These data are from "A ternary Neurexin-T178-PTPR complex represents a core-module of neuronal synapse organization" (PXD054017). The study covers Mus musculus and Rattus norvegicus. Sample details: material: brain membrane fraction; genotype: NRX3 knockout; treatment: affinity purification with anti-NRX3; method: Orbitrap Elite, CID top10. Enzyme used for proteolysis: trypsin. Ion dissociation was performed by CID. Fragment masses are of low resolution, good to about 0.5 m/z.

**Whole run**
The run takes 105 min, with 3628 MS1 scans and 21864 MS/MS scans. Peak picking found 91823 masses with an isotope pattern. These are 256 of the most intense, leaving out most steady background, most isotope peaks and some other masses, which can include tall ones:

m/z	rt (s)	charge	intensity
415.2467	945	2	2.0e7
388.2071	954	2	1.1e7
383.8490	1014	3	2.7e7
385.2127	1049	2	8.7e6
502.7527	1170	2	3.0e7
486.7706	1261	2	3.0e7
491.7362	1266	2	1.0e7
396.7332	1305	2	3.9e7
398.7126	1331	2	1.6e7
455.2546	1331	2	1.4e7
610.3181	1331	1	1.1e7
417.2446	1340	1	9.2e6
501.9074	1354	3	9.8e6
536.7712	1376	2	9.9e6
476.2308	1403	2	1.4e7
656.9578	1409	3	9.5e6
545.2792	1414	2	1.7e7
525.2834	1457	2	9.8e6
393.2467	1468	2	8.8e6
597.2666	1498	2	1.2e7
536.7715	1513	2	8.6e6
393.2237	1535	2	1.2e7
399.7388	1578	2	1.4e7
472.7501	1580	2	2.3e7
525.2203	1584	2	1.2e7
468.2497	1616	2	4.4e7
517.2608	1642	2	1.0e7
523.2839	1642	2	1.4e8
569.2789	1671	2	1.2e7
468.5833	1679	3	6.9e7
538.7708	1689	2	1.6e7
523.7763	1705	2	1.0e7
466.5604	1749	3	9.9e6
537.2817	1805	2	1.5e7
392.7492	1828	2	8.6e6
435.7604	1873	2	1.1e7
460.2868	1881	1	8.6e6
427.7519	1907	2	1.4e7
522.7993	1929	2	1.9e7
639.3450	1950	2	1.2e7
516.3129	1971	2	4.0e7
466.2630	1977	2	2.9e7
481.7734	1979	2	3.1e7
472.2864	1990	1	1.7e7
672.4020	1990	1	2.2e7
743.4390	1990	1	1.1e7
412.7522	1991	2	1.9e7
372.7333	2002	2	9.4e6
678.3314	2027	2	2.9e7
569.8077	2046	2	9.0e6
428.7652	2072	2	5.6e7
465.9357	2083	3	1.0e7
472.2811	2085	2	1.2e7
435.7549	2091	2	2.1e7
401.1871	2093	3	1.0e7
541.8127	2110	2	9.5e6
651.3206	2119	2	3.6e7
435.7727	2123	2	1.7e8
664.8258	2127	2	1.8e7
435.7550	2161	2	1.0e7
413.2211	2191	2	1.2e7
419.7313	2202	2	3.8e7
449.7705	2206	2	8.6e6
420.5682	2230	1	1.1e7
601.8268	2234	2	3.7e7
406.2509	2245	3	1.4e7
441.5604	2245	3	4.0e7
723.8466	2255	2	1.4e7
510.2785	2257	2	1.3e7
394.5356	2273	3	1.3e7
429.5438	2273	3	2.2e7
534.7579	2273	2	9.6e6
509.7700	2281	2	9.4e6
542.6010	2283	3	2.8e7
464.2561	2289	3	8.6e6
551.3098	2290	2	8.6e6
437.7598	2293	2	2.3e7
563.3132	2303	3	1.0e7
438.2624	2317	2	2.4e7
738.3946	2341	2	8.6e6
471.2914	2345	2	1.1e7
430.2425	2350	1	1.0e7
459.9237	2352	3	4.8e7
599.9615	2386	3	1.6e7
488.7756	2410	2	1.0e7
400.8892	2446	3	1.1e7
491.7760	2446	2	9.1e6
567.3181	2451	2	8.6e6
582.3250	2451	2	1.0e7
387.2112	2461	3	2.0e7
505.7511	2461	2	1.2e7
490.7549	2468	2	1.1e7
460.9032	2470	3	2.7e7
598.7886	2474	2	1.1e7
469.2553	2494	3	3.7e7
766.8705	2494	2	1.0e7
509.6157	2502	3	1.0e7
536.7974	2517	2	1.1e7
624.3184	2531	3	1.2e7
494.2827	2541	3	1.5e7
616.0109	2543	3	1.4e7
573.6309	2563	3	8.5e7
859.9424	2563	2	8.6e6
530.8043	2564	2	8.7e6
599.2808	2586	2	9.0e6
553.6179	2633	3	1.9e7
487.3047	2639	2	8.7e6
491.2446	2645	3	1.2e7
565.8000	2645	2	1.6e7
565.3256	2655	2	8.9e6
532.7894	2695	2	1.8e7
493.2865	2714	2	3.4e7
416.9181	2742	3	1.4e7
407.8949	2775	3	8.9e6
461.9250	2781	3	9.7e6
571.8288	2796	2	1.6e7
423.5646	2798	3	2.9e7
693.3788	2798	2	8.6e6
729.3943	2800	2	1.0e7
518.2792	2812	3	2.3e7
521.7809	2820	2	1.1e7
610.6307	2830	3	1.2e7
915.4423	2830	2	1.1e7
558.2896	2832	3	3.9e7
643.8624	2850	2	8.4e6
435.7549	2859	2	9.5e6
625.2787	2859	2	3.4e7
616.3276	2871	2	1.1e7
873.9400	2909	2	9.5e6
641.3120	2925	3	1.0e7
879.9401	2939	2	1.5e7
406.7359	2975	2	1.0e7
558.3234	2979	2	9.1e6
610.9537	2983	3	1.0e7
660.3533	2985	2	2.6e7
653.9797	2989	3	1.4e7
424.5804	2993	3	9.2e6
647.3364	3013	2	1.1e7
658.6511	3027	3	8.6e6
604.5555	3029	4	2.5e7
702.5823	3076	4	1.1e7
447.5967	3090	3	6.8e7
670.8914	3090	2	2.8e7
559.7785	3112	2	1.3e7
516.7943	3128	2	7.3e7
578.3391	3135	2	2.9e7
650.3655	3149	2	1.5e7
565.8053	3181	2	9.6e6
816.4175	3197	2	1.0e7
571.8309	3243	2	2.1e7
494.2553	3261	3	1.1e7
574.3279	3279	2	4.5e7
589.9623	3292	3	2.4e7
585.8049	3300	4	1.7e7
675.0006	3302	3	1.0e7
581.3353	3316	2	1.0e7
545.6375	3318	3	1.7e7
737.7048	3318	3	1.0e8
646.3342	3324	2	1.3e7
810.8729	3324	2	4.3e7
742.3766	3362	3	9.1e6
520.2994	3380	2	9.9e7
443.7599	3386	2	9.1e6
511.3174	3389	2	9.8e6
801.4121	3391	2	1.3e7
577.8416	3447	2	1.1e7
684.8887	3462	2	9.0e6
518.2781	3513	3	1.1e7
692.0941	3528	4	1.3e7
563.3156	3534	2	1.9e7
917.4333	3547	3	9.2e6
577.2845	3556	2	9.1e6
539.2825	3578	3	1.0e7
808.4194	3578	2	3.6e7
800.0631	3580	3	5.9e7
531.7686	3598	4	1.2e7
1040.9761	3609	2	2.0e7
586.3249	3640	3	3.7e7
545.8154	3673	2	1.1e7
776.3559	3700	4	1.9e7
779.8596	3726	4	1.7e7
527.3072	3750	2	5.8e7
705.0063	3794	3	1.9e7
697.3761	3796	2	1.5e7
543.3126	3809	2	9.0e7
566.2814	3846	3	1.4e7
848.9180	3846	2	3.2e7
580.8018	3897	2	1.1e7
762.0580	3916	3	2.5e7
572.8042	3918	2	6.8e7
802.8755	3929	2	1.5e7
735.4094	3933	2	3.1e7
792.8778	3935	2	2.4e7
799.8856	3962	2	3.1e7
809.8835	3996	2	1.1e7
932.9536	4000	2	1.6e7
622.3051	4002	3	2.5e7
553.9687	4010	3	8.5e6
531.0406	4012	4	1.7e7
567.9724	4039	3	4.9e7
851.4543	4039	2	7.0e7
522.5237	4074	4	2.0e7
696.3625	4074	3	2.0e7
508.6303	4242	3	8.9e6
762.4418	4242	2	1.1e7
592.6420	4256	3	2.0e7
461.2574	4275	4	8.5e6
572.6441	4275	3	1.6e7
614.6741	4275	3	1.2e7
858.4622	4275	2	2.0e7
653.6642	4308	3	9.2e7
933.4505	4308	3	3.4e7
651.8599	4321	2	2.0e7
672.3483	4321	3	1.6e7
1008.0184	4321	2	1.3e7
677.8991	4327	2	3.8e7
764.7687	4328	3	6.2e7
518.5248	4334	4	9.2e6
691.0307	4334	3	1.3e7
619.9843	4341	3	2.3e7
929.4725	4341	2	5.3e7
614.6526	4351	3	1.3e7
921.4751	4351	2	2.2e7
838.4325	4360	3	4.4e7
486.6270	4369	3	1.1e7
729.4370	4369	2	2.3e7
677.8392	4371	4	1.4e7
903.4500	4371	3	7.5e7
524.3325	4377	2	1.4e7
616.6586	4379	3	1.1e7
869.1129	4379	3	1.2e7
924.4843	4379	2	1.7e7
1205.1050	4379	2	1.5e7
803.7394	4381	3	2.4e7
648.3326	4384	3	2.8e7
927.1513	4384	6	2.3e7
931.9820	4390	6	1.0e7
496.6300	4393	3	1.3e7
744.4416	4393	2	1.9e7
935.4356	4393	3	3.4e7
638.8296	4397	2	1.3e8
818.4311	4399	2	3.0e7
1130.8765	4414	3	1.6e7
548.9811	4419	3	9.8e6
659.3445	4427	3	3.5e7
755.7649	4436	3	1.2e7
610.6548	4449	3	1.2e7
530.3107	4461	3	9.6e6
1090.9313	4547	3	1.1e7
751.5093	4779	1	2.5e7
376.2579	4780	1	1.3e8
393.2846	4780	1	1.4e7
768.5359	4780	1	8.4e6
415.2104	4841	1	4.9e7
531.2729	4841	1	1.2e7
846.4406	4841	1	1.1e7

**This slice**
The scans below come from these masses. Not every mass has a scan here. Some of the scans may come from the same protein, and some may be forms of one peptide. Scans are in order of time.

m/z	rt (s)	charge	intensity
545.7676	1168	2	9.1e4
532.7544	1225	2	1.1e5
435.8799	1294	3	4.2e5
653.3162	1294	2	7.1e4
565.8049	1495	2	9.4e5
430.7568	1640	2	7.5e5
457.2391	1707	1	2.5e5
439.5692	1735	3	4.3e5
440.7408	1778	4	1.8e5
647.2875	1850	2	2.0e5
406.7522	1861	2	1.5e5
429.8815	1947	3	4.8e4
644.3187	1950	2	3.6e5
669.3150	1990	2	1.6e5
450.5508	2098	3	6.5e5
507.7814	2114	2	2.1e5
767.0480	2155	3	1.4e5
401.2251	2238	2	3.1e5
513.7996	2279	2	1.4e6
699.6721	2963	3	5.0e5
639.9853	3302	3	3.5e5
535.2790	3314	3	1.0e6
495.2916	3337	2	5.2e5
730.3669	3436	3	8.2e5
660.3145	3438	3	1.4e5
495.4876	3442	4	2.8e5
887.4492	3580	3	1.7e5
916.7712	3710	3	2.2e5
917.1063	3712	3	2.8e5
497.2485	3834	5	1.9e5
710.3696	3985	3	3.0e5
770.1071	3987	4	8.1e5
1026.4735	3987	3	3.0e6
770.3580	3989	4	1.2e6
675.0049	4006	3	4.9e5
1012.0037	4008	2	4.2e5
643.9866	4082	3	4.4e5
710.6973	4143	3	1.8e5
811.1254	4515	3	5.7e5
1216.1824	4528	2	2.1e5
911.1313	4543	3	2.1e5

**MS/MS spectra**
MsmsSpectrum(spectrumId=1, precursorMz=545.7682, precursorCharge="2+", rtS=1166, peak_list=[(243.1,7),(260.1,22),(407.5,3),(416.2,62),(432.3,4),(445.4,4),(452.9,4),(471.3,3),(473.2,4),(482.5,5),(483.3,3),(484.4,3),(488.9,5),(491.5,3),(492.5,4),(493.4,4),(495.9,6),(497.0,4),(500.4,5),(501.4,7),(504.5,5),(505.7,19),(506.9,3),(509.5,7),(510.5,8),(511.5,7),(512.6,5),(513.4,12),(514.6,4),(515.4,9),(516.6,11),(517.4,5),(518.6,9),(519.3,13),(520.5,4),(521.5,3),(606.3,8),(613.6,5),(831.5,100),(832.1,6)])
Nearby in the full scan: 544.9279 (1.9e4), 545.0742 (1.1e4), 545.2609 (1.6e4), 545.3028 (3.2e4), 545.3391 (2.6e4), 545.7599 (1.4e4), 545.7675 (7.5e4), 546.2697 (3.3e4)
Match: MQPQSSGSLR, good
Source protein: Bridge-like lipid transfer protein family member 1 (Bltp1, A2AAE1, Mus musculus)
Assigned peaks: 243.1: b2-NH3 | 260.1: b2 | 416.2: y8^2 | 432.3: y4 | 501.4: y5-H2O | 519.3: y5 | 520.5: y5 iso1 | 606.3: y6 | 831.5: y8

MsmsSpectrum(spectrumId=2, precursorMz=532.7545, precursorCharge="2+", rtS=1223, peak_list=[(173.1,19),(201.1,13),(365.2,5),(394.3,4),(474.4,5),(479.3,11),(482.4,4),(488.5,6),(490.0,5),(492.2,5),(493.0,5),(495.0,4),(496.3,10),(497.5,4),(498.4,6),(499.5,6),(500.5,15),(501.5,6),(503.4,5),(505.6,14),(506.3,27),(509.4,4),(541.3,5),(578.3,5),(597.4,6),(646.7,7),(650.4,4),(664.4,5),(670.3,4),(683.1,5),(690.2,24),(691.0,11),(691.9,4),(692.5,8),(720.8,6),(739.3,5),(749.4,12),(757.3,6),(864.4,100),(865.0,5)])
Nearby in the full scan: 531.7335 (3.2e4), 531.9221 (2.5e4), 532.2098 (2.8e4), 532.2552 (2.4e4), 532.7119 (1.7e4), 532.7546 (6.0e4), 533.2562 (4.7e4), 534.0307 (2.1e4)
Match: TVDGNVNSMK, firm
Source protein: Bridge-like lipid transfer protein family member 1 (Bltp1, A2AAE1, Mus musculus)
Assigned peaks: 173.1: a2 | 201.1: b2 | 365.2: y3 | 479.3: y4 | 482.4: y9^2 | 578.3: y5 | 692.5: y6 | 749.4: y7 | 864.4: y8

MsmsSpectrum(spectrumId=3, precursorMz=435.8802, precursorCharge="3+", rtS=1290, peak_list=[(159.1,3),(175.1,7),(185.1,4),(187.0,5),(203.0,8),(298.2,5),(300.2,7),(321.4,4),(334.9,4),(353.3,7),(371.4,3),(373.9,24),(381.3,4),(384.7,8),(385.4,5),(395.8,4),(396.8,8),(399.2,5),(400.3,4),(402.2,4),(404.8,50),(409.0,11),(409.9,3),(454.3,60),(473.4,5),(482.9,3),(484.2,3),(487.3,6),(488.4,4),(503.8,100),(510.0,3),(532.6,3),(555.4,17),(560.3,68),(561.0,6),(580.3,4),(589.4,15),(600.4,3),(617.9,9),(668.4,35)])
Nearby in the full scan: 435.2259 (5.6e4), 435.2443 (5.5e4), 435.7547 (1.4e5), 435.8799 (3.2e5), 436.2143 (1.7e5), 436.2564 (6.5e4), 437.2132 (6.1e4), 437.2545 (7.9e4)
Match: ADIVDSDTAKDR, firm
Source protein: Bridge-like lipid transfer protein family member 1 (Bltp1, A2AAE1, Mus musculus)
Assigned peaks: 159.1: a2 | 175.1: y1 | 187.0: b2 | 300.2: b3 | 353.3: y6^2 | 373.9: y10^3 | 381.3: b4-H2O | 396.8: y7^2 | 399.2: b4 | 409.0: b8^2 | 454.3: y8^2 | 503.8: y9^2 | 560.3: y10^2 | 617.9: y11^2

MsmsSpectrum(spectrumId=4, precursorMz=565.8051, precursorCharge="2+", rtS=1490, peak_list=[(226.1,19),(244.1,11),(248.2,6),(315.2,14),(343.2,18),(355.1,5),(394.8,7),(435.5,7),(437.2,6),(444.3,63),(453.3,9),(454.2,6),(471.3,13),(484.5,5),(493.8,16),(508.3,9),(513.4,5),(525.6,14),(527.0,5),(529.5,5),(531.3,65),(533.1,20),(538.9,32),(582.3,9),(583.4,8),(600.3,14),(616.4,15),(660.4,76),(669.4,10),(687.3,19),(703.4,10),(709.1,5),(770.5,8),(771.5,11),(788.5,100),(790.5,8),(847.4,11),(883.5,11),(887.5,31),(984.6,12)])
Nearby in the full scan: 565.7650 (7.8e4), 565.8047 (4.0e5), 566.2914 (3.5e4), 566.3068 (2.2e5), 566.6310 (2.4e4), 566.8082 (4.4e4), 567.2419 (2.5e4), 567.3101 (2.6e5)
Match: GSVVQESPVTK, firm
Source protein: Bridge-like lipid transfer protein family member 1 (Bltp1, A2AAE1, Mus musculus)
Assigned peaks: 226.1: b3-H2O | 244.1: b3 | 248.2: y2 | 315.2: a4 | 343.2: b4 | 394.8: y7^2 | 444.3: y4 | 453.3: b5-H2O | 471.3: b5 | 493.8: y9^2 | 513.4: y5-H2O | 531.3: y5 | 582.3: b6-H2O | 600.3: b6 | 660.4: y6 | 669.4: b7-H2O | 687.3: b7 | 770.5: y7-H2O | 771.5: y7-NH3 | 788.5: y7 | 883.5: b9 | 887.5: y8 | 984.6: b10

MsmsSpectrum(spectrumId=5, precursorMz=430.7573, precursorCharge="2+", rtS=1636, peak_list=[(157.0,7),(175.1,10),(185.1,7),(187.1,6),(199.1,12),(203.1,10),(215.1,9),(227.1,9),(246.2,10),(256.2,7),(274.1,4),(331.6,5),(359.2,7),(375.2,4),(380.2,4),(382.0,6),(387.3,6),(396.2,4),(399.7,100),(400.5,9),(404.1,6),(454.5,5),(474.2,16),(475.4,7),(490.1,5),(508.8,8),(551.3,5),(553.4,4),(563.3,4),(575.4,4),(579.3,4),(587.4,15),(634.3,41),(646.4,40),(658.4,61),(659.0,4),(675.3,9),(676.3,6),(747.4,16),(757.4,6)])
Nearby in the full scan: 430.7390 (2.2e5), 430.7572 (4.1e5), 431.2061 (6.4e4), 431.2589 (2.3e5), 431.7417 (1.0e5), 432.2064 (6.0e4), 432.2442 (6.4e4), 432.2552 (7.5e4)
Match: TTAIVEVK, firm
Source protein: Bridge-like lipid transfer protein family member 1 (Bltp1, A2AAE1, Mus musculus)
Assigned peaks: 175.1: a2 | 185.1: b2-H2O | 203.1: b2 | 246.2: y2 or a3 | 256.2: b3-H2O | 274.1: b3 | 359.2: a4 | 375.2: y3 | 380.2: y7^2 | 387.3: b4 | 474.2: y4 | 587.4: y5 | 658.4: y6

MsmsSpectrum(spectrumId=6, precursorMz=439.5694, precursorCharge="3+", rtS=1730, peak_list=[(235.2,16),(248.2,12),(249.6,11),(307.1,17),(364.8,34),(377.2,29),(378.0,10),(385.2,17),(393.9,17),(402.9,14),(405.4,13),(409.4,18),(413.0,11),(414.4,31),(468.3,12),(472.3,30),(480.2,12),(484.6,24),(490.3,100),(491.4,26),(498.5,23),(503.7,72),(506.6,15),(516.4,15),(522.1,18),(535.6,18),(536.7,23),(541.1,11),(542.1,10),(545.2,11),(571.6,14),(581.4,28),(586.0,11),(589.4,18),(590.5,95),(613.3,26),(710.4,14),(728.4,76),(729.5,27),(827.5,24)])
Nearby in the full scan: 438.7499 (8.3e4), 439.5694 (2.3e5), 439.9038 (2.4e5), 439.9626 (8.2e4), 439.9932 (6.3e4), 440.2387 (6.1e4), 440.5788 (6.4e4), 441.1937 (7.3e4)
Match: HPAAIVDDLHTK, firm
Source protein: Bridge-like lipid transfer protein family member 1 (Bltp1, A2AAE1, Mus musculus)
Assigned peaks: 235.2: b2 | 248.2: y2 | 364.8: y6^2 | 377.2: b4 | 378.0: b4 iso1 | 385.2: y3 | 414.4: y7^2 | 472.3: b5-H2O | 490.3: b5 | 491.4: b5 iso1 | 506.6: y9^2 | 535.6: b10^2 | 586.0: b11^2 | 589.4: b6 | 590.5: y11^2 | 613.3: y5 | 710.4: y6-H2O | 728.4: y6 | 729.5: y6 iso1 | 827.5: y7

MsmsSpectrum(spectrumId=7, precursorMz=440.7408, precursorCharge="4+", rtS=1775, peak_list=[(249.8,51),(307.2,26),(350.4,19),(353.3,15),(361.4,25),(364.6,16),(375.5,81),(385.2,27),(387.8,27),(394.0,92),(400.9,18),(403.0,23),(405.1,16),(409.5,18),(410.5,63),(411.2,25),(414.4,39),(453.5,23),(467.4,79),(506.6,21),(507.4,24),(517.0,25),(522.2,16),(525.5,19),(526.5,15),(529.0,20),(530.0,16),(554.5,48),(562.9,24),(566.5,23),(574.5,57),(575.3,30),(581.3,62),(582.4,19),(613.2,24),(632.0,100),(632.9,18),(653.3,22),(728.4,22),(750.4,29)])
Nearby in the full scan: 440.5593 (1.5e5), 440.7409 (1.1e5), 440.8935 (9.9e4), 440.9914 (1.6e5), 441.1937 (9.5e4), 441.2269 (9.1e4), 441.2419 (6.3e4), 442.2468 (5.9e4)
Relative to scan 6, this peptide measures about 443.25 Da heavier. Recurring here: scan 6's y3, y5, y6, y7^2 and y9^2.
Match: VSTRHPAAIVDDLHTK, firm
Source protein: Bridge-like lipid transfer protein family member 1 (Bltp1, A2AAE1, Mus musculus)
Assigned peaks: 249.8: y4^2 | 307.2: y5^2 | 375.5: b7^2 | 385.2: y3 | 394.0: y11^3 | 410.5: b8^2 | 414.4: y7^2 | 467.4: b9^2 | 506.6: y9^2 | 517.0: b10^2 | 525.5: y14^3 | 554.5: y15^3 | 574.5: b11^2 | 581.3: b5 | 582.4: b5 iso1 | 613.2: y5 | 632.0: b12^2 | 728.4: y6

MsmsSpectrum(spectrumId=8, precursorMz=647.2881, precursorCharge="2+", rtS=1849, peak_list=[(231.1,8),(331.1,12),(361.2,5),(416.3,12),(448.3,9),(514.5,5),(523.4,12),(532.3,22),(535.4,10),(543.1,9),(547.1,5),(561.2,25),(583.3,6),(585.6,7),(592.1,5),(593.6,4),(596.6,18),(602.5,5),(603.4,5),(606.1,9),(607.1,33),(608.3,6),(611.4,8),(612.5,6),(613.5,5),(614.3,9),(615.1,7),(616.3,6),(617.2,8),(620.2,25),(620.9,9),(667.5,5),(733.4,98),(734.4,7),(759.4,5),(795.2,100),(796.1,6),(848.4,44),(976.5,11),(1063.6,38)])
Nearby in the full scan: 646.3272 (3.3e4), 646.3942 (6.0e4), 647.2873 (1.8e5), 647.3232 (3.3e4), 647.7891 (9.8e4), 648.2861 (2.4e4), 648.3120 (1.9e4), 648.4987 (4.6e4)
Match: TESQDPTSSWR, firm
Source protein: Bridge-like lipid transfer protein family member 1 (Bltp1, A2AAE1, Mus musculus)
Assigned peaks: 231.1: b2 | 361.2: y2 | 448.3: y3 | 523.4: y9-H2O^2 | 532.3: y9^2 | 535.4: y4 | 543.1: b5-H2O | 561.2: b5 | 596.6: y10^2 | 733.4: y6 | 734.4: y6 iso1 | 759.4: b7 | 848.4: y7 | 976.5: y8 | 1063.6: y9

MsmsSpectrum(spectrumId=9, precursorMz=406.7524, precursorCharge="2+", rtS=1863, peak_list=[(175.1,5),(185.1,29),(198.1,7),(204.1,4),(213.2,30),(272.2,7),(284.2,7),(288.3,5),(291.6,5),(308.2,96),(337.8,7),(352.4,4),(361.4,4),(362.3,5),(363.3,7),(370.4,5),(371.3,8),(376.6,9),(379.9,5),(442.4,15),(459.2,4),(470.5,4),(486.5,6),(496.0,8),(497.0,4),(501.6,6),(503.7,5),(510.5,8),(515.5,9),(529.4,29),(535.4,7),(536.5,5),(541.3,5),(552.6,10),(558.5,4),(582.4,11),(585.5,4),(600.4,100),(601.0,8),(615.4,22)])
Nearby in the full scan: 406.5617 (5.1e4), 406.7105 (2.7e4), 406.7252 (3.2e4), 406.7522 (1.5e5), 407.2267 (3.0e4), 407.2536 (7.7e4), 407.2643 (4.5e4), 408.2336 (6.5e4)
Match: VLASGLPR, firm
Source protein: Ankyrin repeat- and BTB/POZ domain-containing protein 3 (Abtb3, Q6GQW0, Mus musculus)
Assigned peaks: 175.1: y1 | 185.1: a2 | 213.2: b2 | 272.2: y2 | 284.2: b3 | 371.3: b4 | 442.4: y4 | 529.4: y5 | 541.3: b6 | 582.4: y6-H2O | 600.4: y6

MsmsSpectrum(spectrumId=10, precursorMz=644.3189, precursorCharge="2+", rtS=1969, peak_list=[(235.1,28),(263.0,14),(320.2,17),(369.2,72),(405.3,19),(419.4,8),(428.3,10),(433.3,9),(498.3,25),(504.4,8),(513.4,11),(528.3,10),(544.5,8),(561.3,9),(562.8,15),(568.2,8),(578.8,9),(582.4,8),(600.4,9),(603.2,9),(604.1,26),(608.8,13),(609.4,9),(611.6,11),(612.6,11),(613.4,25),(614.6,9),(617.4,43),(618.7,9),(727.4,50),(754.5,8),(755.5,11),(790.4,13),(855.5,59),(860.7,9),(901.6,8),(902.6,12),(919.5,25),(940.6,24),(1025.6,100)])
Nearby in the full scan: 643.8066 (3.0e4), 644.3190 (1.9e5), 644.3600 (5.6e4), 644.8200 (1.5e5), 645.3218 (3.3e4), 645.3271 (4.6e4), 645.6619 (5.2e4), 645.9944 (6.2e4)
Match: YVGLQNDEPPR, firm
Source protein: Bridge-like lipid transfer protein family member 1 (Bltp1, A2AAE1, Mus musculus)
Assigned peaks: 235.1: a2 | 320.2: b3 | 369.2: y3 | 405.3: a4 | 419.4: y7-H2O^2 | 428.3: y7^2 | 433.3: b4 | 498.3: y4 | 504.4: y9-H2O^2 | 513.4: y9^2 | 561.3: b5 | 562.8: y10^2 | 613.4: y5 | 614.6: y5 iso1 | 727.4: y6 | 790.4: b7 | 855.5: y7 | 901.6: b8-H2O | 919.5: b8 | 1025.6: y9

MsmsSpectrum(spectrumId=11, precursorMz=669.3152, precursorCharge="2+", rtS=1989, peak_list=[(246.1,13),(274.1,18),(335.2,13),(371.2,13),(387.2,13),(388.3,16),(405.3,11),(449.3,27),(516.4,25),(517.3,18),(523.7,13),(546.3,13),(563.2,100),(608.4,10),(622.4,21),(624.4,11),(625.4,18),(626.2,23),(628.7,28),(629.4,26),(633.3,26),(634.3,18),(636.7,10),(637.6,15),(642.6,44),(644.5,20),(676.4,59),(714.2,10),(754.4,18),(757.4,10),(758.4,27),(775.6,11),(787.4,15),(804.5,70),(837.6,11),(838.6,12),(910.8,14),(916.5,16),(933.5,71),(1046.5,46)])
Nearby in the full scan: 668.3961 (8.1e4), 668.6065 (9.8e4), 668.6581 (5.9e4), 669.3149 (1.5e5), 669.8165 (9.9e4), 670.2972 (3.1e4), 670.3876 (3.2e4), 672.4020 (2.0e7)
Match: QYIEQLNNC[Carbamidomethyl]R, firm
Source protein: Bridge-like lipid transfer protein family member 1 (Bltp1, A2AAE1, Mus musculus)
Assigned peaks: 274.1: b2-H2O | 335.2: y2 | 387.2: b3-H2O | 388.3: b3-NH3 | 405.3: b3 | 449.3: y3 | 516.4: b4-H2O | 546.3: y4-NH3 | 563.2: y4 | 676.4: y5 | 757.4: b6-H2O | 758.4: b6-NH3 | 775.6: b6 | 787.4: y6-NH3 | 804.5: y6 | 916.5: y7-NH3 | 933.5: y7 | 1046.5: y8

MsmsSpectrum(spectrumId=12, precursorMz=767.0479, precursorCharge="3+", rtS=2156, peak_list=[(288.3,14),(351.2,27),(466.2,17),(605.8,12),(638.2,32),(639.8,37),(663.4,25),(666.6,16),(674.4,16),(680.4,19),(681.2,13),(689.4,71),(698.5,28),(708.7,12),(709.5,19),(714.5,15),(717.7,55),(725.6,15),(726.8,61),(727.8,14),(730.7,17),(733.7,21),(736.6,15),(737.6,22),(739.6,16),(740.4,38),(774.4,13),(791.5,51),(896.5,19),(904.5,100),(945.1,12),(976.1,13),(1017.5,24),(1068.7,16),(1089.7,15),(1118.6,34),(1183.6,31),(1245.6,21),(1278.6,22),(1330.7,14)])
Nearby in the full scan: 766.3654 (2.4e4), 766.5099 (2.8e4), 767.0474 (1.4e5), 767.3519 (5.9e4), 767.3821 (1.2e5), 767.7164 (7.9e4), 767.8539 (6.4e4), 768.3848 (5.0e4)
Match: TEHPMIGTTNQGQIQTNVTTK, good
Source protein: Bridge-like lipid transfer protein family member 1 (Bltp1, A2AAE1, Mus musculus)
Assigned peaks: 605.8: b11^2 | 663.4: y6 | 666.6: y12^2 | 689.4: b13-H2O^2 | 698.5: b13^2 | 709.5: b6 | 733.7: y20^3 | 774.4: y7-NH3 | 791.5: y7 | 904.5: y8 | 976.1: b18^2 | 1017.5: b19-H2O^2 | 1089.7: y10

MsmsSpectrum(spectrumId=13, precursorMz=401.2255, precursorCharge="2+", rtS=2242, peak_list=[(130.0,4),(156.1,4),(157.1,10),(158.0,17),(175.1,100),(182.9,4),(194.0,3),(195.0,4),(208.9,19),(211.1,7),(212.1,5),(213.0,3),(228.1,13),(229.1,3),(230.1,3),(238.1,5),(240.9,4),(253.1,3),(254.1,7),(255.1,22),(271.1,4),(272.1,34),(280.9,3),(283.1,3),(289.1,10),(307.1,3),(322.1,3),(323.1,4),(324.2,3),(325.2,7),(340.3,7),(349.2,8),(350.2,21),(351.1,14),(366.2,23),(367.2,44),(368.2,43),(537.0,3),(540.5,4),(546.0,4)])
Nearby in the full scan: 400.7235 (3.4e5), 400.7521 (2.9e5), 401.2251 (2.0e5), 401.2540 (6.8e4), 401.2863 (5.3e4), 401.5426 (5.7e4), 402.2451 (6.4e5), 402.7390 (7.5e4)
Match: unassigned

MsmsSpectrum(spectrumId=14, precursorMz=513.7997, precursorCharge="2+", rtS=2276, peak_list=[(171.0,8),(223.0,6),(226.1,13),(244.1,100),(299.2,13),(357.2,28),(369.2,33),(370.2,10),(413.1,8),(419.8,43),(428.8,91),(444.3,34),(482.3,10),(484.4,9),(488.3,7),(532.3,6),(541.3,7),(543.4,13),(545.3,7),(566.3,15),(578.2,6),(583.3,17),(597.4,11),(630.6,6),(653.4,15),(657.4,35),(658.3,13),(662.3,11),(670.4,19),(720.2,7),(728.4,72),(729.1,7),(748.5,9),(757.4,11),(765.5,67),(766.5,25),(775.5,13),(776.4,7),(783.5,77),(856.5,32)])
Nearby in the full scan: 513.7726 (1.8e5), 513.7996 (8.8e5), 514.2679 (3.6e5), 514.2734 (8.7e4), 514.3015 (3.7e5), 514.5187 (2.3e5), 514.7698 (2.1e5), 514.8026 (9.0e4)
Match: GLQANVSIPK, firm
Source protein: Bridge-like lipid transfer protein family member 1 (Bltp1, A2AAE1, Mus musculus)
Assigned peaks: 171.0: b2 | 226.1: y2-H2O | 244.1: y2 | 299.2: b3 | 357.2: y3 | 370.2: b4 | 428.8: y8^2 | 444.3: y4 | 484.4: b5 | 543.4: y5 | 566.3: b6-NH3 | 583.3: b6 | 653.4: b7-NH3 | 657.4: y6 | 658.3: y6 iso1 | 670.4: b7 | 728.4: y7 | 765.5: b8-H2O | 766.5: b8-H2O iso1 | 783.5: b8 | 856.5: y8

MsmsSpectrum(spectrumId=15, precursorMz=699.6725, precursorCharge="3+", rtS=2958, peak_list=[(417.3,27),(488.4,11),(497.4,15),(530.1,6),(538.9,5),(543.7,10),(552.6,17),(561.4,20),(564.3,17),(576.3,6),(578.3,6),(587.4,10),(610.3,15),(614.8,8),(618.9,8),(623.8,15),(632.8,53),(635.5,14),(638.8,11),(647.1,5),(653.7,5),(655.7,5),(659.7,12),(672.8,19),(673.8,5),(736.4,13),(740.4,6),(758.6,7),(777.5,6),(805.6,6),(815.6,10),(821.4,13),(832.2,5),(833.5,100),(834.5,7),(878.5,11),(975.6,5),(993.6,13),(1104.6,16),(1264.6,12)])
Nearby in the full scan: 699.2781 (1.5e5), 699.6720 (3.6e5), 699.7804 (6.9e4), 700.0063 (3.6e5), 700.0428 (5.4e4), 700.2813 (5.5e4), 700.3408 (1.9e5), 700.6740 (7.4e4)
Match: LPVHGTTDGPEC[Carbamidomethyl]PTAFLER, firm
Source protein: Bridge-like lipid transfer protein family member 1 (Bltp1, A2AAE1, Mus musculus)
Assigned peaks: 417.3: y3 | 488.4: b10^2 | 497.4: y8^2 | 552.6: b11^2 or y9-H2O^2 | 564.3: y4 | 587.4: b6-H2O | 610.3: y10^2 | 623.8: b12-H2O^2 or y17-H2O^3 | 632.8: b12^2 | 635.5: y5 | 638.8: y11^2 | 672.8: b13-H2O^2 or b13-NH3^2 | 736.4: y6 | 758.6: b15-H2O^2 | 821.4: b8 | 833.5: y7 | 834.5: y7 iso1 | 878.5: b9 | 993.6: y8 | 1104.6: b11 | 1264.6: b12

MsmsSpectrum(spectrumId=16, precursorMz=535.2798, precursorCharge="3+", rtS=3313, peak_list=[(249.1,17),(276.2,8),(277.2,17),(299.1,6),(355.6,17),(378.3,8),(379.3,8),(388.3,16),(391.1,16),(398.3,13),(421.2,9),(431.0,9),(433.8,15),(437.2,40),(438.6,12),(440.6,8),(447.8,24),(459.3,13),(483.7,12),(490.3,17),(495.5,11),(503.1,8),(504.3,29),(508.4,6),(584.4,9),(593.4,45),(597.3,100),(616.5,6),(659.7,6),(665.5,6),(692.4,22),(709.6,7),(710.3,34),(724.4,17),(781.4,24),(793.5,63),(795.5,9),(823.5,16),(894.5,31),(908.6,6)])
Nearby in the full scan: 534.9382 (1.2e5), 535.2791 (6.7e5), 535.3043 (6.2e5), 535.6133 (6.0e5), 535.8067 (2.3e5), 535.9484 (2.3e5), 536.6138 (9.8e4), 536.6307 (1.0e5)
Match: SVTHVSLVALC[Carbamidomethyl]FDR, good
Source protein: Bridge-like lipid transfer protein family member 1 (Bltp1, A2AAE1, Mus musculus)
Assigned peaks: 299.1: y4^2 | 355.6: y5^2 | 391.1: y6^2 | 437.2: y3 | 440.6: y7^2 | 447.8: b9^2 | 495.5: b10-H2O^2 | 504.3: b10^2 | 584.4: b11^2 | 593.4: b6-H2O | 597.3: y4 | 692.4: y5-H2O | 709.6: y12^2 | 710.3: y5 | 724.4: b7 | 781.4: y6 | 823.5: b8 | 894.5: b9

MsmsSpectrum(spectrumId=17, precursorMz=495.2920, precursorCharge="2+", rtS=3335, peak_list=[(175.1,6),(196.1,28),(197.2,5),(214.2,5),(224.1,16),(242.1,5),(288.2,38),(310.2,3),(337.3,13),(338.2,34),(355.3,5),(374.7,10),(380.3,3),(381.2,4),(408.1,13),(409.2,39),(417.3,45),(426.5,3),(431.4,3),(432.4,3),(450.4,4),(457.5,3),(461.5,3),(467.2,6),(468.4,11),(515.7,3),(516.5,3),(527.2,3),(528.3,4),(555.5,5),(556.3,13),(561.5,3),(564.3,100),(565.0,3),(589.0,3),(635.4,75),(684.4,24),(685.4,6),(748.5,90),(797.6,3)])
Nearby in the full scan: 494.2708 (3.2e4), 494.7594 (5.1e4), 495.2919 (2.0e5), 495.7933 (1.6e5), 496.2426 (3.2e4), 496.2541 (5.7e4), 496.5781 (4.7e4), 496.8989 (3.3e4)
Match: QILAFELR, firm
Source protein: Bridge-like lipid transfer protein family member 1 (Bltp1, A2AAE1, Mus musculus)
Assigned peaks: 175.1: y1 | 214.2: a2 | 224.1: b2-H2O | 242.1: b2 | 288.2: y2 | 337.3: b3-H2O | 338.2: b3-NH3 | 355.3: b3 | 374.7: y6^2 | 409.2: b4-NH3 | 417.3: y3 | 431.4: y7^2 | 555.5: b5-H2O | 556.3: b5-NH3 | 564.3: y4 | 635.4: y5 | 684.4: b6-H2O | 748.5: y6 | 797.6: b7-H2O

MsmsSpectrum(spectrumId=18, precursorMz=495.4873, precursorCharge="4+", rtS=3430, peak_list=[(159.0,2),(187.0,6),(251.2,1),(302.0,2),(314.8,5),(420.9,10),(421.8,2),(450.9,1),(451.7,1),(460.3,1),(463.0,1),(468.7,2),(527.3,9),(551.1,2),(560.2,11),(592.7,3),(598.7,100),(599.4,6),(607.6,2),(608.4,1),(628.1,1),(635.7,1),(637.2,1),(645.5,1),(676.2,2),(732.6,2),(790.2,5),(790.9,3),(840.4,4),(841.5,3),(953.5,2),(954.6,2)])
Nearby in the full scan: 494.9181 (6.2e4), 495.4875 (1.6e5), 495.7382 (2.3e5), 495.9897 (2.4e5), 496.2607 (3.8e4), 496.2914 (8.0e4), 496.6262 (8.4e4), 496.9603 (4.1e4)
Match: GEDVDLHLFLPDC[Carbamidomethyl]HPSK, firm
Source protein: Bridge-like lipid transfer protein family member 1 (Bltp1, A2AAE1, Mus musculus)
Assigned peaks: 187.0: b2 | 314.8: y5^2 | 420.9: y7^2 | 527.3: y13^3 | 560.2: y14^3 | 598.7: y15^3 | 607.6: y10^2 | 732.6: y12^2 | 790.2: y13^2 | 840.4: y7

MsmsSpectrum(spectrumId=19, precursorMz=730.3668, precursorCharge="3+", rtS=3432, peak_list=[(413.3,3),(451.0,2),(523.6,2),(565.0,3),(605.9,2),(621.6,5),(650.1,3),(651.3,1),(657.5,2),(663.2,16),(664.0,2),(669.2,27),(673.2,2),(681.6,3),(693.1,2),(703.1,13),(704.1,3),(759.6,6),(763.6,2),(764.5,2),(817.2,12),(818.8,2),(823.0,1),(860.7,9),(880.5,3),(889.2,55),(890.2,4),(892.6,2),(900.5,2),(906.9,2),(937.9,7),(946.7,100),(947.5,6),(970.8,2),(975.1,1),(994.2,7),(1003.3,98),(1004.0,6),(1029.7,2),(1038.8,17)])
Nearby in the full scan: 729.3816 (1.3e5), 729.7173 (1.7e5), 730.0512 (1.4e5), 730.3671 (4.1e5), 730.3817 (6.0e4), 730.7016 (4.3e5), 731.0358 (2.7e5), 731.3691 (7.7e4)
Match: LAIDGSDIYIVEHGC[Carbamidomethyl]ATNIK, firm
Source protein: Bridge-like lipid transfer protein family member 1 (Bltp1, A2AAE1, Mus musculus)
Assigned peaks: 413.3: b4 | 565.0: y10^2 | 621.6: y11^2 | 663.2: y18-H2O^3 | 669.2: y18^3 | 703.1: y12^2 | 759.6: y13^2 | 817.2: y14^2 | 860.7: y15^2 | 889.2: y16^2 | 900.5: y8 | 946.7: y17^2 | 1003.3: y18^2 | 1038.8: y19^2

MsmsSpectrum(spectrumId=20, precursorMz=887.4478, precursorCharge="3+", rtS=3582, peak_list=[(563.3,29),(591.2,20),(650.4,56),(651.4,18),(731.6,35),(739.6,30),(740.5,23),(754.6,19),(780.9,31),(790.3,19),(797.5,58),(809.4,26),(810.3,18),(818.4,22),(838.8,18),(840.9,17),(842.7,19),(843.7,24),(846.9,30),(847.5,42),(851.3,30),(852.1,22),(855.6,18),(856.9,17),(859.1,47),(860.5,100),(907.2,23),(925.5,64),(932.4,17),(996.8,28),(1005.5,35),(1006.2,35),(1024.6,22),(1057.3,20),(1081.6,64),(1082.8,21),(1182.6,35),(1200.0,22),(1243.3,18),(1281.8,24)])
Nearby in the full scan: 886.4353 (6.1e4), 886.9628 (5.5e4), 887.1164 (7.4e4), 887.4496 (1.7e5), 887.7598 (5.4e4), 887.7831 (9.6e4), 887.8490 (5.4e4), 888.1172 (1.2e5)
Match: SLTAAFYGDKQPVTVGVQFSSDVSR at M+1, good
Source protein: Bridge-like lipid transfer protein family member 1 (Bltp1, A2AAE1, Mus musculus)
Assigned peaks: 563.3: y5 | 650.4: y6 | 651.4: y6 iso1 | 731.6: b14-H2O^2 | 739.6: y14^2 | 780.9: b15-H2O^2 or y22-H2O^3 | 790.3: b15^2 | 797.5: y7 | 818.4: b16^2 | 925.5: y8 | 932.4: b18^2 | 996.8: b19-H2O^2 | 1005.5: b19^2 | 1024.6: y9 | 1081.6: y10 | 1082.8: y10 iso1 | 1182.6: b11 | 1200.0: b23^2 | 1243.3: b24^2 | 1281.8: y12

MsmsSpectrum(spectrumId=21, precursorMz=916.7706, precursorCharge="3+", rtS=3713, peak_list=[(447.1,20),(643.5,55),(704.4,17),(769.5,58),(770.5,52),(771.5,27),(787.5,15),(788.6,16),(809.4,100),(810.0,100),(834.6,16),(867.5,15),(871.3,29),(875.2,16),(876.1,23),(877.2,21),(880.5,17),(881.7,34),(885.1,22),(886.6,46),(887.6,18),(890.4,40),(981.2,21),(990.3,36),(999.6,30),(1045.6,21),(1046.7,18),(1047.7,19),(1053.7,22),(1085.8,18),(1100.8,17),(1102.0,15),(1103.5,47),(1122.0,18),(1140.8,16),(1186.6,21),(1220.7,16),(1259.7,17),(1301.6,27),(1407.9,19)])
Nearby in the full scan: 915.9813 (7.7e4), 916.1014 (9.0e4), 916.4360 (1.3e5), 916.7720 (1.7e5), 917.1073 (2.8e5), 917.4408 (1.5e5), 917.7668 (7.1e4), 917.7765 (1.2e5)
Match: IVDTTDDETLTEEWTLDQPVAQTK, good
Source protein: Bridge-like lipid transfer protein family member 1 (Bltp1, A2AAE1, Mus musculus)
Assigned peaks: 447.1: y4 | 643.5: y6 | 875.2: b15^2 | 886.6: y8 | 887.6: y8 iso1 | 990.3: b9 | 999.6: y9 | 1053.7: b18^2 | 1100.8: y10 | 1103.5: b10 | 1186.6: b11-H2O | 1259.7: y22-H2O^2 | 1301.6: b23^2

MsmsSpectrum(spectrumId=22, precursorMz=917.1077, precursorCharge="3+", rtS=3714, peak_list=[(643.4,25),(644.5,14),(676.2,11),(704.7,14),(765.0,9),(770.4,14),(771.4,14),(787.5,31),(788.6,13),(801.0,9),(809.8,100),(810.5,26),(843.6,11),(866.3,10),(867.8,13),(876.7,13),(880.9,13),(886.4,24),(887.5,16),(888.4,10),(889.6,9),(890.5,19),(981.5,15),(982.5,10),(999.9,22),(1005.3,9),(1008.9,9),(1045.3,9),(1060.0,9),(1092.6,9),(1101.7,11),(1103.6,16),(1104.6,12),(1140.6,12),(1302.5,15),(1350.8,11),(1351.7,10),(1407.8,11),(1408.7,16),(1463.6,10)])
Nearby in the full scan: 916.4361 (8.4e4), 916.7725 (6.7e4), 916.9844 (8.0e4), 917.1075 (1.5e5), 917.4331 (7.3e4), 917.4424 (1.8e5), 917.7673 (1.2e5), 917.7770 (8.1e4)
Match: IVDTTDDETLTEEWTLDQPVAQTK at M+1, good
Source protein: Bridge-like lipid transfer protein family member 1 (Bltp1, A2AAE1, Mus musculus)
Assigned peaks: 643.4: y6 | 644.5: y6 iso1 | 771.4: y7 | 886.4: y8 | 887.5: y8 iso1 | 1103.6: b10 | 1104.6: b10 iso1

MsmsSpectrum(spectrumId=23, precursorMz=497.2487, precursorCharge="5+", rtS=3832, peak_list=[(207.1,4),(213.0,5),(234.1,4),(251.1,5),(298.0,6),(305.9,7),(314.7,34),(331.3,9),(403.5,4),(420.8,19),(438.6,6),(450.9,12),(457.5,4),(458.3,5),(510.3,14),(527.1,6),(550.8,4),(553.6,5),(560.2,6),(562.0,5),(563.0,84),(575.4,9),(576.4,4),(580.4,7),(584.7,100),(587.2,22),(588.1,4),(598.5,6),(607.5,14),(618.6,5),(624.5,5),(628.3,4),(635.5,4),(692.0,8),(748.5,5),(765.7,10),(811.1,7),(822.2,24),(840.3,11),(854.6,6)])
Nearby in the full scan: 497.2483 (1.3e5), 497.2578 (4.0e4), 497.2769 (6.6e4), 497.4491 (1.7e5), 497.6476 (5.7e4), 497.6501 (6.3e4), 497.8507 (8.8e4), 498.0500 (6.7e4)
Relative to scan 18, the neutral mass is about 503.29 Da heavier. The peaks in common include that scan's y5^2, y7, y7^2 and y10^2.
Match: FSLRGEDVDLHLFLPDC[Carbamidomethyl]HPSK, firm
Source protein: Bridge-like lipid transfer protein family member 1 (Bltp1, A2AAE1, Mus musculus)
Assigned peaks: 207.1: a2 | 234.1: y2 | 314.7: y5^2 | 331.3: y3 | 420.8: y7^2 | 450.9: y11^3 | 510.3: b9^2 | 550.8: y9^2 | 607.5: y10^2 | 628.3: y5 | 692.0: b12^2 | 765.7: b13^2 | 822.2: b14^2 | 840.3: y7

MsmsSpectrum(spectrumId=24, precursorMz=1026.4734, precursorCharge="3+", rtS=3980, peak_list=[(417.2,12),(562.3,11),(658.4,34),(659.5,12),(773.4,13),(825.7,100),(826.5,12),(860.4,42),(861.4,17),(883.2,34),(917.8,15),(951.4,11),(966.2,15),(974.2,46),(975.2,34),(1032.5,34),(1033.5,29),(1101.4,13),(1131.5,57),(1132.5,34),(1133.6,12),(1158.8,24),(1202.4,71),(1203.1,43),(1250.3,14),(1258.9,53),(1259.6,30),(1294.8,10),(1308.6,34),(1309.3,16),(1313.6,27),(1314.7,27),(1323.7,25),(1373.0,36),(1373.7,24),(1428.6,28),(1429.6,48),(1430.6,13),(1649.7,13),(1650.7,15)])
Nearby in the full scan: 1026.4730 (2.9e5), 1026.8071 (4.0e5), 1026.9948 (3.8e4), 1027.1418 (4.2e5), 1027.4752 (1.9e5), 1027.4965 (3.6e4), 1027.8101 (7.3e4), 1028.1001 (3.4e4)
Match: FWEVISDEHGIDPSGNYVGDSDLQLER, firm
Source protein: Tubulin beta-3 chain (Tubb3, Q9ERD7, Mus musculus)
Assigned peaks: 417.2: y3 | 562.3: b4 | 658.4: y5 | 659.5: y5 iso1 | 773.4: y6 | 825.7: y15^2 | 860.4: y7 | 861.4: y7 iso1 | 883.2: y16^2 | 974.2: b17^2 | 1032.5: y9 | 1131.5: y10 | 1132.5: y10 iso1 | 1158.8: y21^2 | 1202.4: y22^2 | 1258.9: y23^2 | 1294.8: y11 | 1308.6: y24^2 | 1313.6: b11 | 1314.7: b11 iso1 | 1373.0: y25^2 | 1428.6: b12 | 1649.7: y15 | 1650.7: y15 iso1

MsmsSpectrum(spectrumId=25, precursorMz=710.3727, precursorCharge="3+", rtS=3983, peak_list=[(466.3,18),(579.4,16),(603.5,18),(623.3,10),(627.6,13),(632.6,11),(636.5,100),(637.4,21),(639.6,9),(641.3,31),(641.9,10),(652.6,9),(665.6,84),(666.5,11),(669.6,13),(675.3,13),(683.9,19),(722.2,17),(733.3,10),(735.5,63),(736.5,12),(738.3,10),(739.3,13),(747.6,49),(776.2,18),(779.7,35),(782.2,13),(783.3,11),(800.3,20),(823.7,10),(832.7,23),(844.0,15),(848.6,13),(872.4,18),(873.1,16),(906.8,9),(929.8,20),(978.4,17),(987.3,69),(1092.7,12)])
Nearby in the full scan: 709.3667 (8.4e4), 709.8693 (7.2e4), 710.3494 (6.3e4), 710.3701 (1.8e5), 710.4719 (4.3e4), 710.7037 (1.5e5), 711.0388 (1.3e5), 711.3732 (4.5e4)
Match: GVDNGEDIPRDLLVGIYQR, firm
Source protein: IQ motif and SEC7 domain-containing protein 2 (Iqsec2, Q5DU25, Mus musculus)
Assigned peaks: 466.3: y3 | 579.4: y4 | 636.5: y5 | 637.4: y5 iso1 | 641.3: b12^2 | 665.6: y11^2 | 722.2: y12^2 | 735.5: y6 | 736.5: y6 iso1 | 747.6: b14^2 | 776.2: b15^2 | 779.7: y13^2 | 823.7: b16-H2O^2 | 832.7: b16^2 | 844.0: y14^2 | 848.6: y7 | 872.4: y15^2 | 929.8: y16^2 | 987.3: y17^2

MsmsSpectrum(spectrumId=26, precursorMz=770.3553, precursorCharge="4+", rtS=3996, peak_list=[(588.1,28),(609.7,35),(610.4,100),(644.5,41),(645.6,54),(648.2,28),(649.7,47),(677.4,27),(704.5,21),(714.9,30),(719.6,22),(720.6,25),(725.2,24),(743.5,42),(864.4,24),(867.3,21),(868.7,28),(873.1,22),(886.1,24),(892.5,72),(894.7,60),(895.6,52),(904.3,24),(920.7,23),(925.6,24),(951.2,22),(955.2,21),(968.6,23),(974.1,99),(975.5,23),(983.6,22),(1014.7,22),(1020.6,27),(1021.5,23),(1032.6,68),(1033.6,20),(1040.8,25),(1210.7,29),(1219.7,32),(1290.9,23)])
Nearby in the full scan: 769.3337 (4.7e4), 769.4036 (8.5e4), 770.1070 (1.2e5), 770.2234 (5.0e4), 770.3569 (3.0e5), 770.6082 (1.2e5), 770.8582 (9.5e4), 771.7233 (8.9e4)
Match: FWEVISDEHGIDPSGNYVGDSDLQLER at M+1, tentative; or FWEVISDEHGIDPSGN[Deamidated]YVGDSDLQLER, speculative
Source protein: Tubulin beta-3 chain (Tubb3, Q9ERD7, Mus musculus), if the peptide is right
Assigned peaks for the first candidate: 714.9: b12^2 | 892.5: b16^2 | 974.1: b17^2 | 975.5: y8 | 1014.7: b18-H2O^2 or y9-H2O | 1032.6: y9 | 1033.6: y9 iso1 | 1210.7: b22^2

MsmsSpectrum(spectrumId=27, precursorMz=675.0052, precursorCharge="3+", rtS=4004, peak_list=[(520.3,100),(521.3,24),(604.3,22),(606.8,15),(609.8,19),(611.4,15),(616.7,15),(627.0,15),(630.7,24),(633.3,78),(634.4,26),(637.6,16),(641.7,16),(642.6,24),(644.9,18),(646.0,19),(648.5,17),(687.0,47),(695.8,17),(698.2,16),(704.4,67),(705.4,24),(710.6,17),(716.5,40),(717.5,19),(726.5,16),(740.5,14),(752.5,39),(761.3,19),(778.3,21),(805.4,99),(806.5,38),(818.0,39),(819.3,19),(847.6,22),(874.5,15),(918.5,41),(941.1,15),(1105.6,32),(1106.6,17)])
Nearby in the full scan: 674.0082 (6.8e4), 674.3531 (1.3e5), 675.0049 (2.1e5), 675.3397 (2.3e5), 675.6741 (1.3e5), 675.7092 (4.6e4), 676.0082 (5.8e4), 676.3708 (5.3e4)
Match: GLDTTDIGTC[Carbamidomethyl]AITAIPFEK, firm
Source protein: Bridge-like lipid transfer protein family member 1 (Bltp1, A2AAE1, Mus musculus)
Assigned peaks: 520.3: y4 | 521.3: y4 iso1 | 609.8: b12^2 | 633.3: y5 | 634.4: y5 iso1 | 687.0: b14-H2O^2 | 695.8: b14^2 | 704.4: y6 | 705.4: y6 iso1 | 752.5: b15^2 | 805.4: y7 | 806.5: y7 iso1 | 874.5: b17^2 or b9 | 918.5: y8 | 1105.6: b11 | 1106.6: b11 iso1

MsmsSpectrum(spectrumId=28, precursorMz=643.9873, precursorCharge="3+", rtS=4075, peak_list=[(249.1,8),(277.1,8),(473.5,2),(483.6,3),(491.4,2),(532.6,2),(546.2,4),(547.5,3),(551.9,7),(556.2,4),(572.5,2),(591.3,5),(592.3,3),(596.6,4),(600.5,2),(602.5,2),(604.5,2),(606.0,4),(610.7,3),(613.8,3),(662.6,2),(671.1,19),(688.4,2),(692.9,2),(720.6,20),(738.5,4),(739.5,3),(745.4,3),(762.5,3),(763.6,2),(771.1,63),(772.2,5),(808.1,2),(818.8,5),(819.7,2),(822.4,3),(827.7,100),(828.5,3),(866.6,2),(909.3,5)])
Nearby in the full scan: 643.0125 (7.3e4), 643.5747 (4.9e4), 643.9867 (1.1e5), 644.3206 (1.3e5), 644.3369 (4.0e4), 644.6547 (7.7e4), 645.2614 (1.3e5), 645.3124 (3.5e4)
Match: LYITVNDFEFHVYNR, firm
Source protein: Bridge-like lipid transfer protein family member 1 (Bltp1, A2AAE1, Mus musculus)
Assigned peaks: 249.1: a2 | 277.1: b2 | 491.4: b4 | 613.8: y9^2 | 671.1: y10^2 | 688.4: y5 | 720.6: y11^2 | 771.1: y12^2 | 827.7: y13^2

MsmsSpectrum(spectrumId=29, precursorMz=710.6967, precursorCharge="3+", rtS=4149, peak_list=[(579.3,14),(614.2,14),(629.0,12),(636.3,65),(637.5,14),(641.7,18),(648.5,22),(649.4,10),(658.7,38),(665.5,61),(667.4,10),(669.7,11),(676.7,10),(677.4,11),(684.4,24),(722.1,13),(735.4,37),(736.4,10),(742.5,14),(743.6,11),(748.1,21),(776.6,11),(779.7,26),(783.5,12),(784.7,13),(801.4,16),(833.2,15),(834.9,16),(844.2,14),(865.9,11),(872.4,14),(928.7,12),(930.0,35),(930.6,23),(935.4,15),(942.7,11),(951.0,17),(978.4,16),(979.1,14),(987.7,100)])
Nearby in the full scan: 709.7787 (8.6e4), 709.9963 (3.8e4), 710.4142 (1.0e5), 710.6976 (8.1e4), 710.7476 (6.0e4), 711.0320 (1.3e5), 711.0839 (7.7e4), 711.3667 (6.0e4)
Against scan 25, the neutral mass is about 0.97 Da heavier. The peaks in common include that scan's y6, y11^2, y12^2, y13^2, y14^2, y15^2, y16^2 and y17^2.
Match: GVDN[Deamidated]GEDIPRDLLVGIYQR, firm
Source protein: IQ motif and SEC7 domain-containing protein 2 (Iqsec2, Q5DU25, Mus musculus)
Assigned peaks: 579.3: y4 | 636.3: y5 | 637.5: y5 iso1 | 641.7: b12^2 | 658.7: y17^3 | 665.5: y11^2 | 722.1: y12^2 | 735.4: y6 | 736.4: y6 iso1 | 748.1: b14^2 | 776.6: b15^2 | 779.7: y13^2 | 801.4: b8 | 833.2: b16^2 | 844.2: y14^2 | 872.4: y15^2 | 930.0: y16^2 | 987.7: y17^2

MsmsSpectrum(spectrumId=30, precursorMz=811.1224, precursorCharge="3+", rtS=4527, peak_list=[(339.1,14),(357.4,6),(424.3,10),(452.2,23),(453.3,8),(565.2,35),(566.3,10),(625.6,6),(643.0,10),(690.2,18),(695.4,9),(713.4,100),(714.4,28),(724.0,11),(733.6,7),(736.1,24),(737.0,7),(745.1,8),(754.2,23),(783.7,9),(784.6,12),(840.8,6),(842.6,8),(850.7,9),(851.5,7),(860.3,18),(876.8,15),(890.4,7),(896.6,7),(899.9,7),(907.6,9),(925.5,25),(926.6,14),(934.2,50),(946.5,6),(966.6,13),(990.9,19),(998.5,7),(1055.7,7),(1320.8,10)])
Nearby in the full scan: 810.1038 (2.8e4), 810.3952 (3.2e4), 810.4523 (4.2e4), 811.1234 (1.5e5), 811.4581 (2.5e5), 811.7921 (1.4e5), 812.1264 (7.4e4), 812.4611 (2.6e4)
Match: [Gln->pyro-Glu]-QLNLLSTATPAVGAWLVPIDQLK, good
Source protein: Bridge-like lipid transfer protein family member 1 (Bltp1, A2AAE1, Mus musculus)
Assigned peaks: 339.1: b3 | 357.4: y6^2 | 452.2: b4 | 453.3: b4 iso1 | 565.2: b5 | 566.3: b5 iso1 | 625.6: b13^2 | 695.4: y6-H2O | 713.4: y6 | 714.4: y6 iso1 | 754.2: y14^2 or b15^2 | 860.3: b17^2 | 890.4: y17^2 | 925.5: b9 or y8 | 934.2: y18^2 | 990.9: y19^2 | 1320.8: b14 or y12-H2O

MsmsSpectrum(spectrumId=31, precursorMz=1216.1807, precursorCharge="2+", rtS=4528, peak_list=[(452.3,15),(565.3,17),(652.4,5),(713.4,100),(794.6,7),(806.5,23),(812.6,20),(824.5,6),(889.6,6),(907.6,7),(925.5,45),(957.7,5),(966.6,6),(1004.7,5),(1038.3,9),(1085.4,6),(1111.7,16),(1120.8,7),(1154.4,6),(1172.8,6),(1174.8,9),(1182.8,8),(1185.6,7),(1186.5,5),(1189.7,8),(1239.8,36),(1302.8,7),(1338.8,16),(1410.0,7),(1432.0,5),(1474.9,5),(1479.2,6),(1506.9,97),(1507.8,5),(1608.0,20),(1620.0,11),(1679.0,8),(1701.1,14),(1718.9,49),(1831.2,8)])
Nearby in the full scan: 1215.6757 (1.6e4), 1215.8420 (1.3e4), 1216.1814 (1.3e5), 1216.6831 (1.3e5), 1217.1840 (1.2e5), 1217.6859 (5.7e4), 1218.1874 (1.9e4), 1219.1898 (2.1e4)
Same neutral mass as scan 30, at another charge and at about the same time. Recurring here: that scan's b4, b5 and y6.
Match: [Gln->pyro-Glu]-QLNLLSTATPAVGAWLVPIDQLK, firm
Source protein: Bridge-like lipid transfer protein family member 1 (Bltp1, A2AAE1, Mus musculus)
Assigned peaks: 452.3: b4 | 565.3: b5 | 652.4: b6 | 713.4: y6 | 794.6: y7-H2O | 806.5: b8-H2O | 812.6: y7 | 824.5: b8 | 925.5: b9 or y8 | 1004.7: b10-H2O | 1038.3: y20-H2O^2 | 1111.7: y9 | 1174.8: b12-H2O | 1182.8: y10 | 1239.8: y11 | 1302.8: b14-H2O | 1338.8: y12 | 1410.0: y13 | 1506.9: y14 | 1507.8: y14 iso1 | 1608.0: y15 | 1620.0: b16 | 1679.0: y16 | 1701.1: b17-H2O | 1718.9: b17

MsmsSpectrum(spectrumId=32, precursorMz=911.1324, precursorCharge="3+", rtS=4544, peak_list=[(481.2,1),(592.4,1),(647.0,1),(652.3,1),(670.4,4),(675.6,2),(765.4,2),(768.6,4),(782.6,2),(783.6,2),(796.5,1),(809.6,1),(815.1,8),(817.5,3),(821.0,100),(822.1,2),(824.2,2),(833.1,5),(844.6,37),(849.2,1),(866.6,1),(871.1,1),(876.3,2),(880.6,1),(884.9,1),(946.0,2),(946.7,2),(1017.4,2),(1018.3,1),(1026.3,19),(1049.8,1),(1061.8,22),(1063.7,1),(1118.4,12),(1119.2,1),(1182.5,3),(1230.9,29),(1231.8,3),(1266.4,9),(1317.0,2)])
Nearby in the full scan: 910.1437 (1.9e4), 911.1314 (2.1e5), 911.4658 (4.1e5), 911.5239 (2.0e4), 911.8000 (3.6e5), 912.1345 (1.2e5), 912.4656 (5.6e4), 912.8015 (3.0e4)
Match: VTAPQLAC[Carbamidomethyl]LLEWGQTFVFHVVC[Carbamidomethyl]R, firm
Source protein: Bridge-like lipid transfer protein family member 1 (Bltp1, A2AAE1, Mus musculus)
Assigned peaks: 670.4: y5 | 675.6: y11^2 | 768.6: y12^2 | 817.5: y6 | 821.0: y20^3 | 833.1: y13^2 | 844.6: y21^3 | 946.0: y15^2 | 1026.3: y16^2 | 1061.8: y17^2 | 1118.4: y18^2 | 1182.5: y19^2 | 1230.9: y20^2 | 1266.4: y21^2

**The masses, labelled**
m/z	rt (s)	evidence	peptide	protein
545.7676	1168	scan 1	MQPQSSGSLR	Bltp1
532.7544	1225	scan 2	TVDGNVNSMK	Bltp1
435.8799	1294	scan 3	ADIVDSDTAKDR	Bltp1
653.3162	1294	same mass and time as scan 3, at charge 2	ADIVDSDTAKDR	Bltp1
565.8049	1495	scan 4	GSVVQESPVTK	Bltp1
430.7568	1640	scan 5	TTAIVEVK	Bltp1
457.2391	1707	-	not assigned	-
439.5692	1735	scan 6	HPAAIVDDLHTK	Bltp1
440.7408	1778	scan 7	VSTRHPAAIVDDLHTK	Bltp1
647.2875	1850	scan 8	TESQDPTSSWR	Bltp1
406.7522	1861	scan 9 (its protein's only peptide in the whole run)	VLASGLPR	Abtb3 (rests on one peptide)
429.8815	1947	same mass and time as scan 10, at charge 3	YVGLQNDEPPR	Bltp1
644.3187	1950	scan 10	YVGLQNDEPPR	Bltp1
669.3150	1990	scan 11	QYIEQLNNC[Carbamidomethyl]R	Bltp1
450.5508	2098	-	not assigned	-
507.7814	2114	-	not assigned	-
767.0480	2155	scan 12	TEHPMIGTTNQGQIQTNVTTK	Bltp1
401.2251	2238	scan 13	not assigned	-
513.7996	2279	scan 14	GLQANVSIPK	Bltp1
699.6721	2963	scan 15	LPVHGTTDGPEC[Carbamidomethyl]PTAFLER	Bltp1
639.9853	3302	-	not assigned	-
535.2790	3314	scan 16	SVTHVSLVALC[Carbamidomethyl]FDR	Bltp1
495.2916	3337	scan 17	QILAFELR	Bltp1
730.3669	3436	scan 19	LAIDGSDIYIVEHGC[Carbamidomethyl]ATNIK	Bltp1
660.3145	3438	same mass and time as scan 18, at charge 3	GEDVDLHLFLPDC[Carbamidomethyl]HPSK	Bltp1
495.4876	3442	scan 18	GEDVDLHLFLPDC[Carbamidomethyl]HPSK	Bltp1
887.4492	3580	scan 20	SLTAAFYGDKQPVTVGVQFSSDVSR at M+1	Bltp1
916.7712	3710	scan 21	IVDTTDDETLTEEWTLDQPVAQTK	Bltp1
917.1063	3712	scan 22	IVDTTDDETLTEEWTLDQPVAQTK at M+1	Bltp1
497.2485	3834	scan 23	FSLRGEDVDLHLFLPDC[Carbamidomethyl]HPSK	Bltp1
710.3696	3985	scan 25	GVDNGEDIPRDLLVGIYQR	Iqsec2
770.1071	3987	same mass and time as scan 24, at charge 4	FWEVISDEHGIDPSGNYVGDSDLQLER	Tubb3
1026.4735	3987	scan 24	FWEVISDEHGIDPSGNYVGDSDLQLER	Tubb3
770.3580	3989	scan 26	FWEVISDEHGIDPSGNYVGDSDLQLER at M+1 (uncertain)	Tubb3, if the peptide is right
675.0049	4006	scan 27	GLDTTDIGTC[Carbamidomethyl]AITAIPFEK	Bltp1
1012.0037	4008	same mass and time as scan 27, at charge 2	GLDTTDIGTC[Carbamidomethyl]AITAIPFEK	Bltp1
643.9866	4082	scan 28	LYITVNDFEFHVYNR	Bltp1
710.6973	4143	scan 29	GVDN[Deamidated]GEDIPRDLLVGIYQR	Iqsec2
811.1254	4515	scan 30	[Gln->pyro-Glu]-QLNLLSTATPAVGAWLVPIDQLK	Bltp1
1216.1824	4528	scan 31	[Gln->pyro-Glu]-QLNLLSTATPAVGAWLVPIDQLK	Bltp1
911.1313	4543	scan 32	VTAPQLAC[Carbamidomethyl]LLEWGQTFVFHVVC[Carbamidomethyl]R	Bltp1

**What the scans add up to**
- Scans 1, 2, 3, 4, 5, 6, 7, 8, 10, 11, 12, 14, 15, 16, 17, 18, 19, 20, 21, 22, 23, 27, 28, 30, 31 and 32: 24 peptides of Bridge-like lipid transfer protein family member 1 (Bltp1, A2AAE1, Mus musculus). These scans cover residues 127-141, 187-197, 267-277, 379-386, 581-601, 823-841, 927-949, 995-1014, 1045-1054, 1189-1198, 1323-1347, 1591-1622, 1648-1663, 1691-1711, 1719-1728, 1749-1762, 1798-1807, 1833-1851, 2026-2048, 2362-2372 and 2480-2491 of its 5005 residues.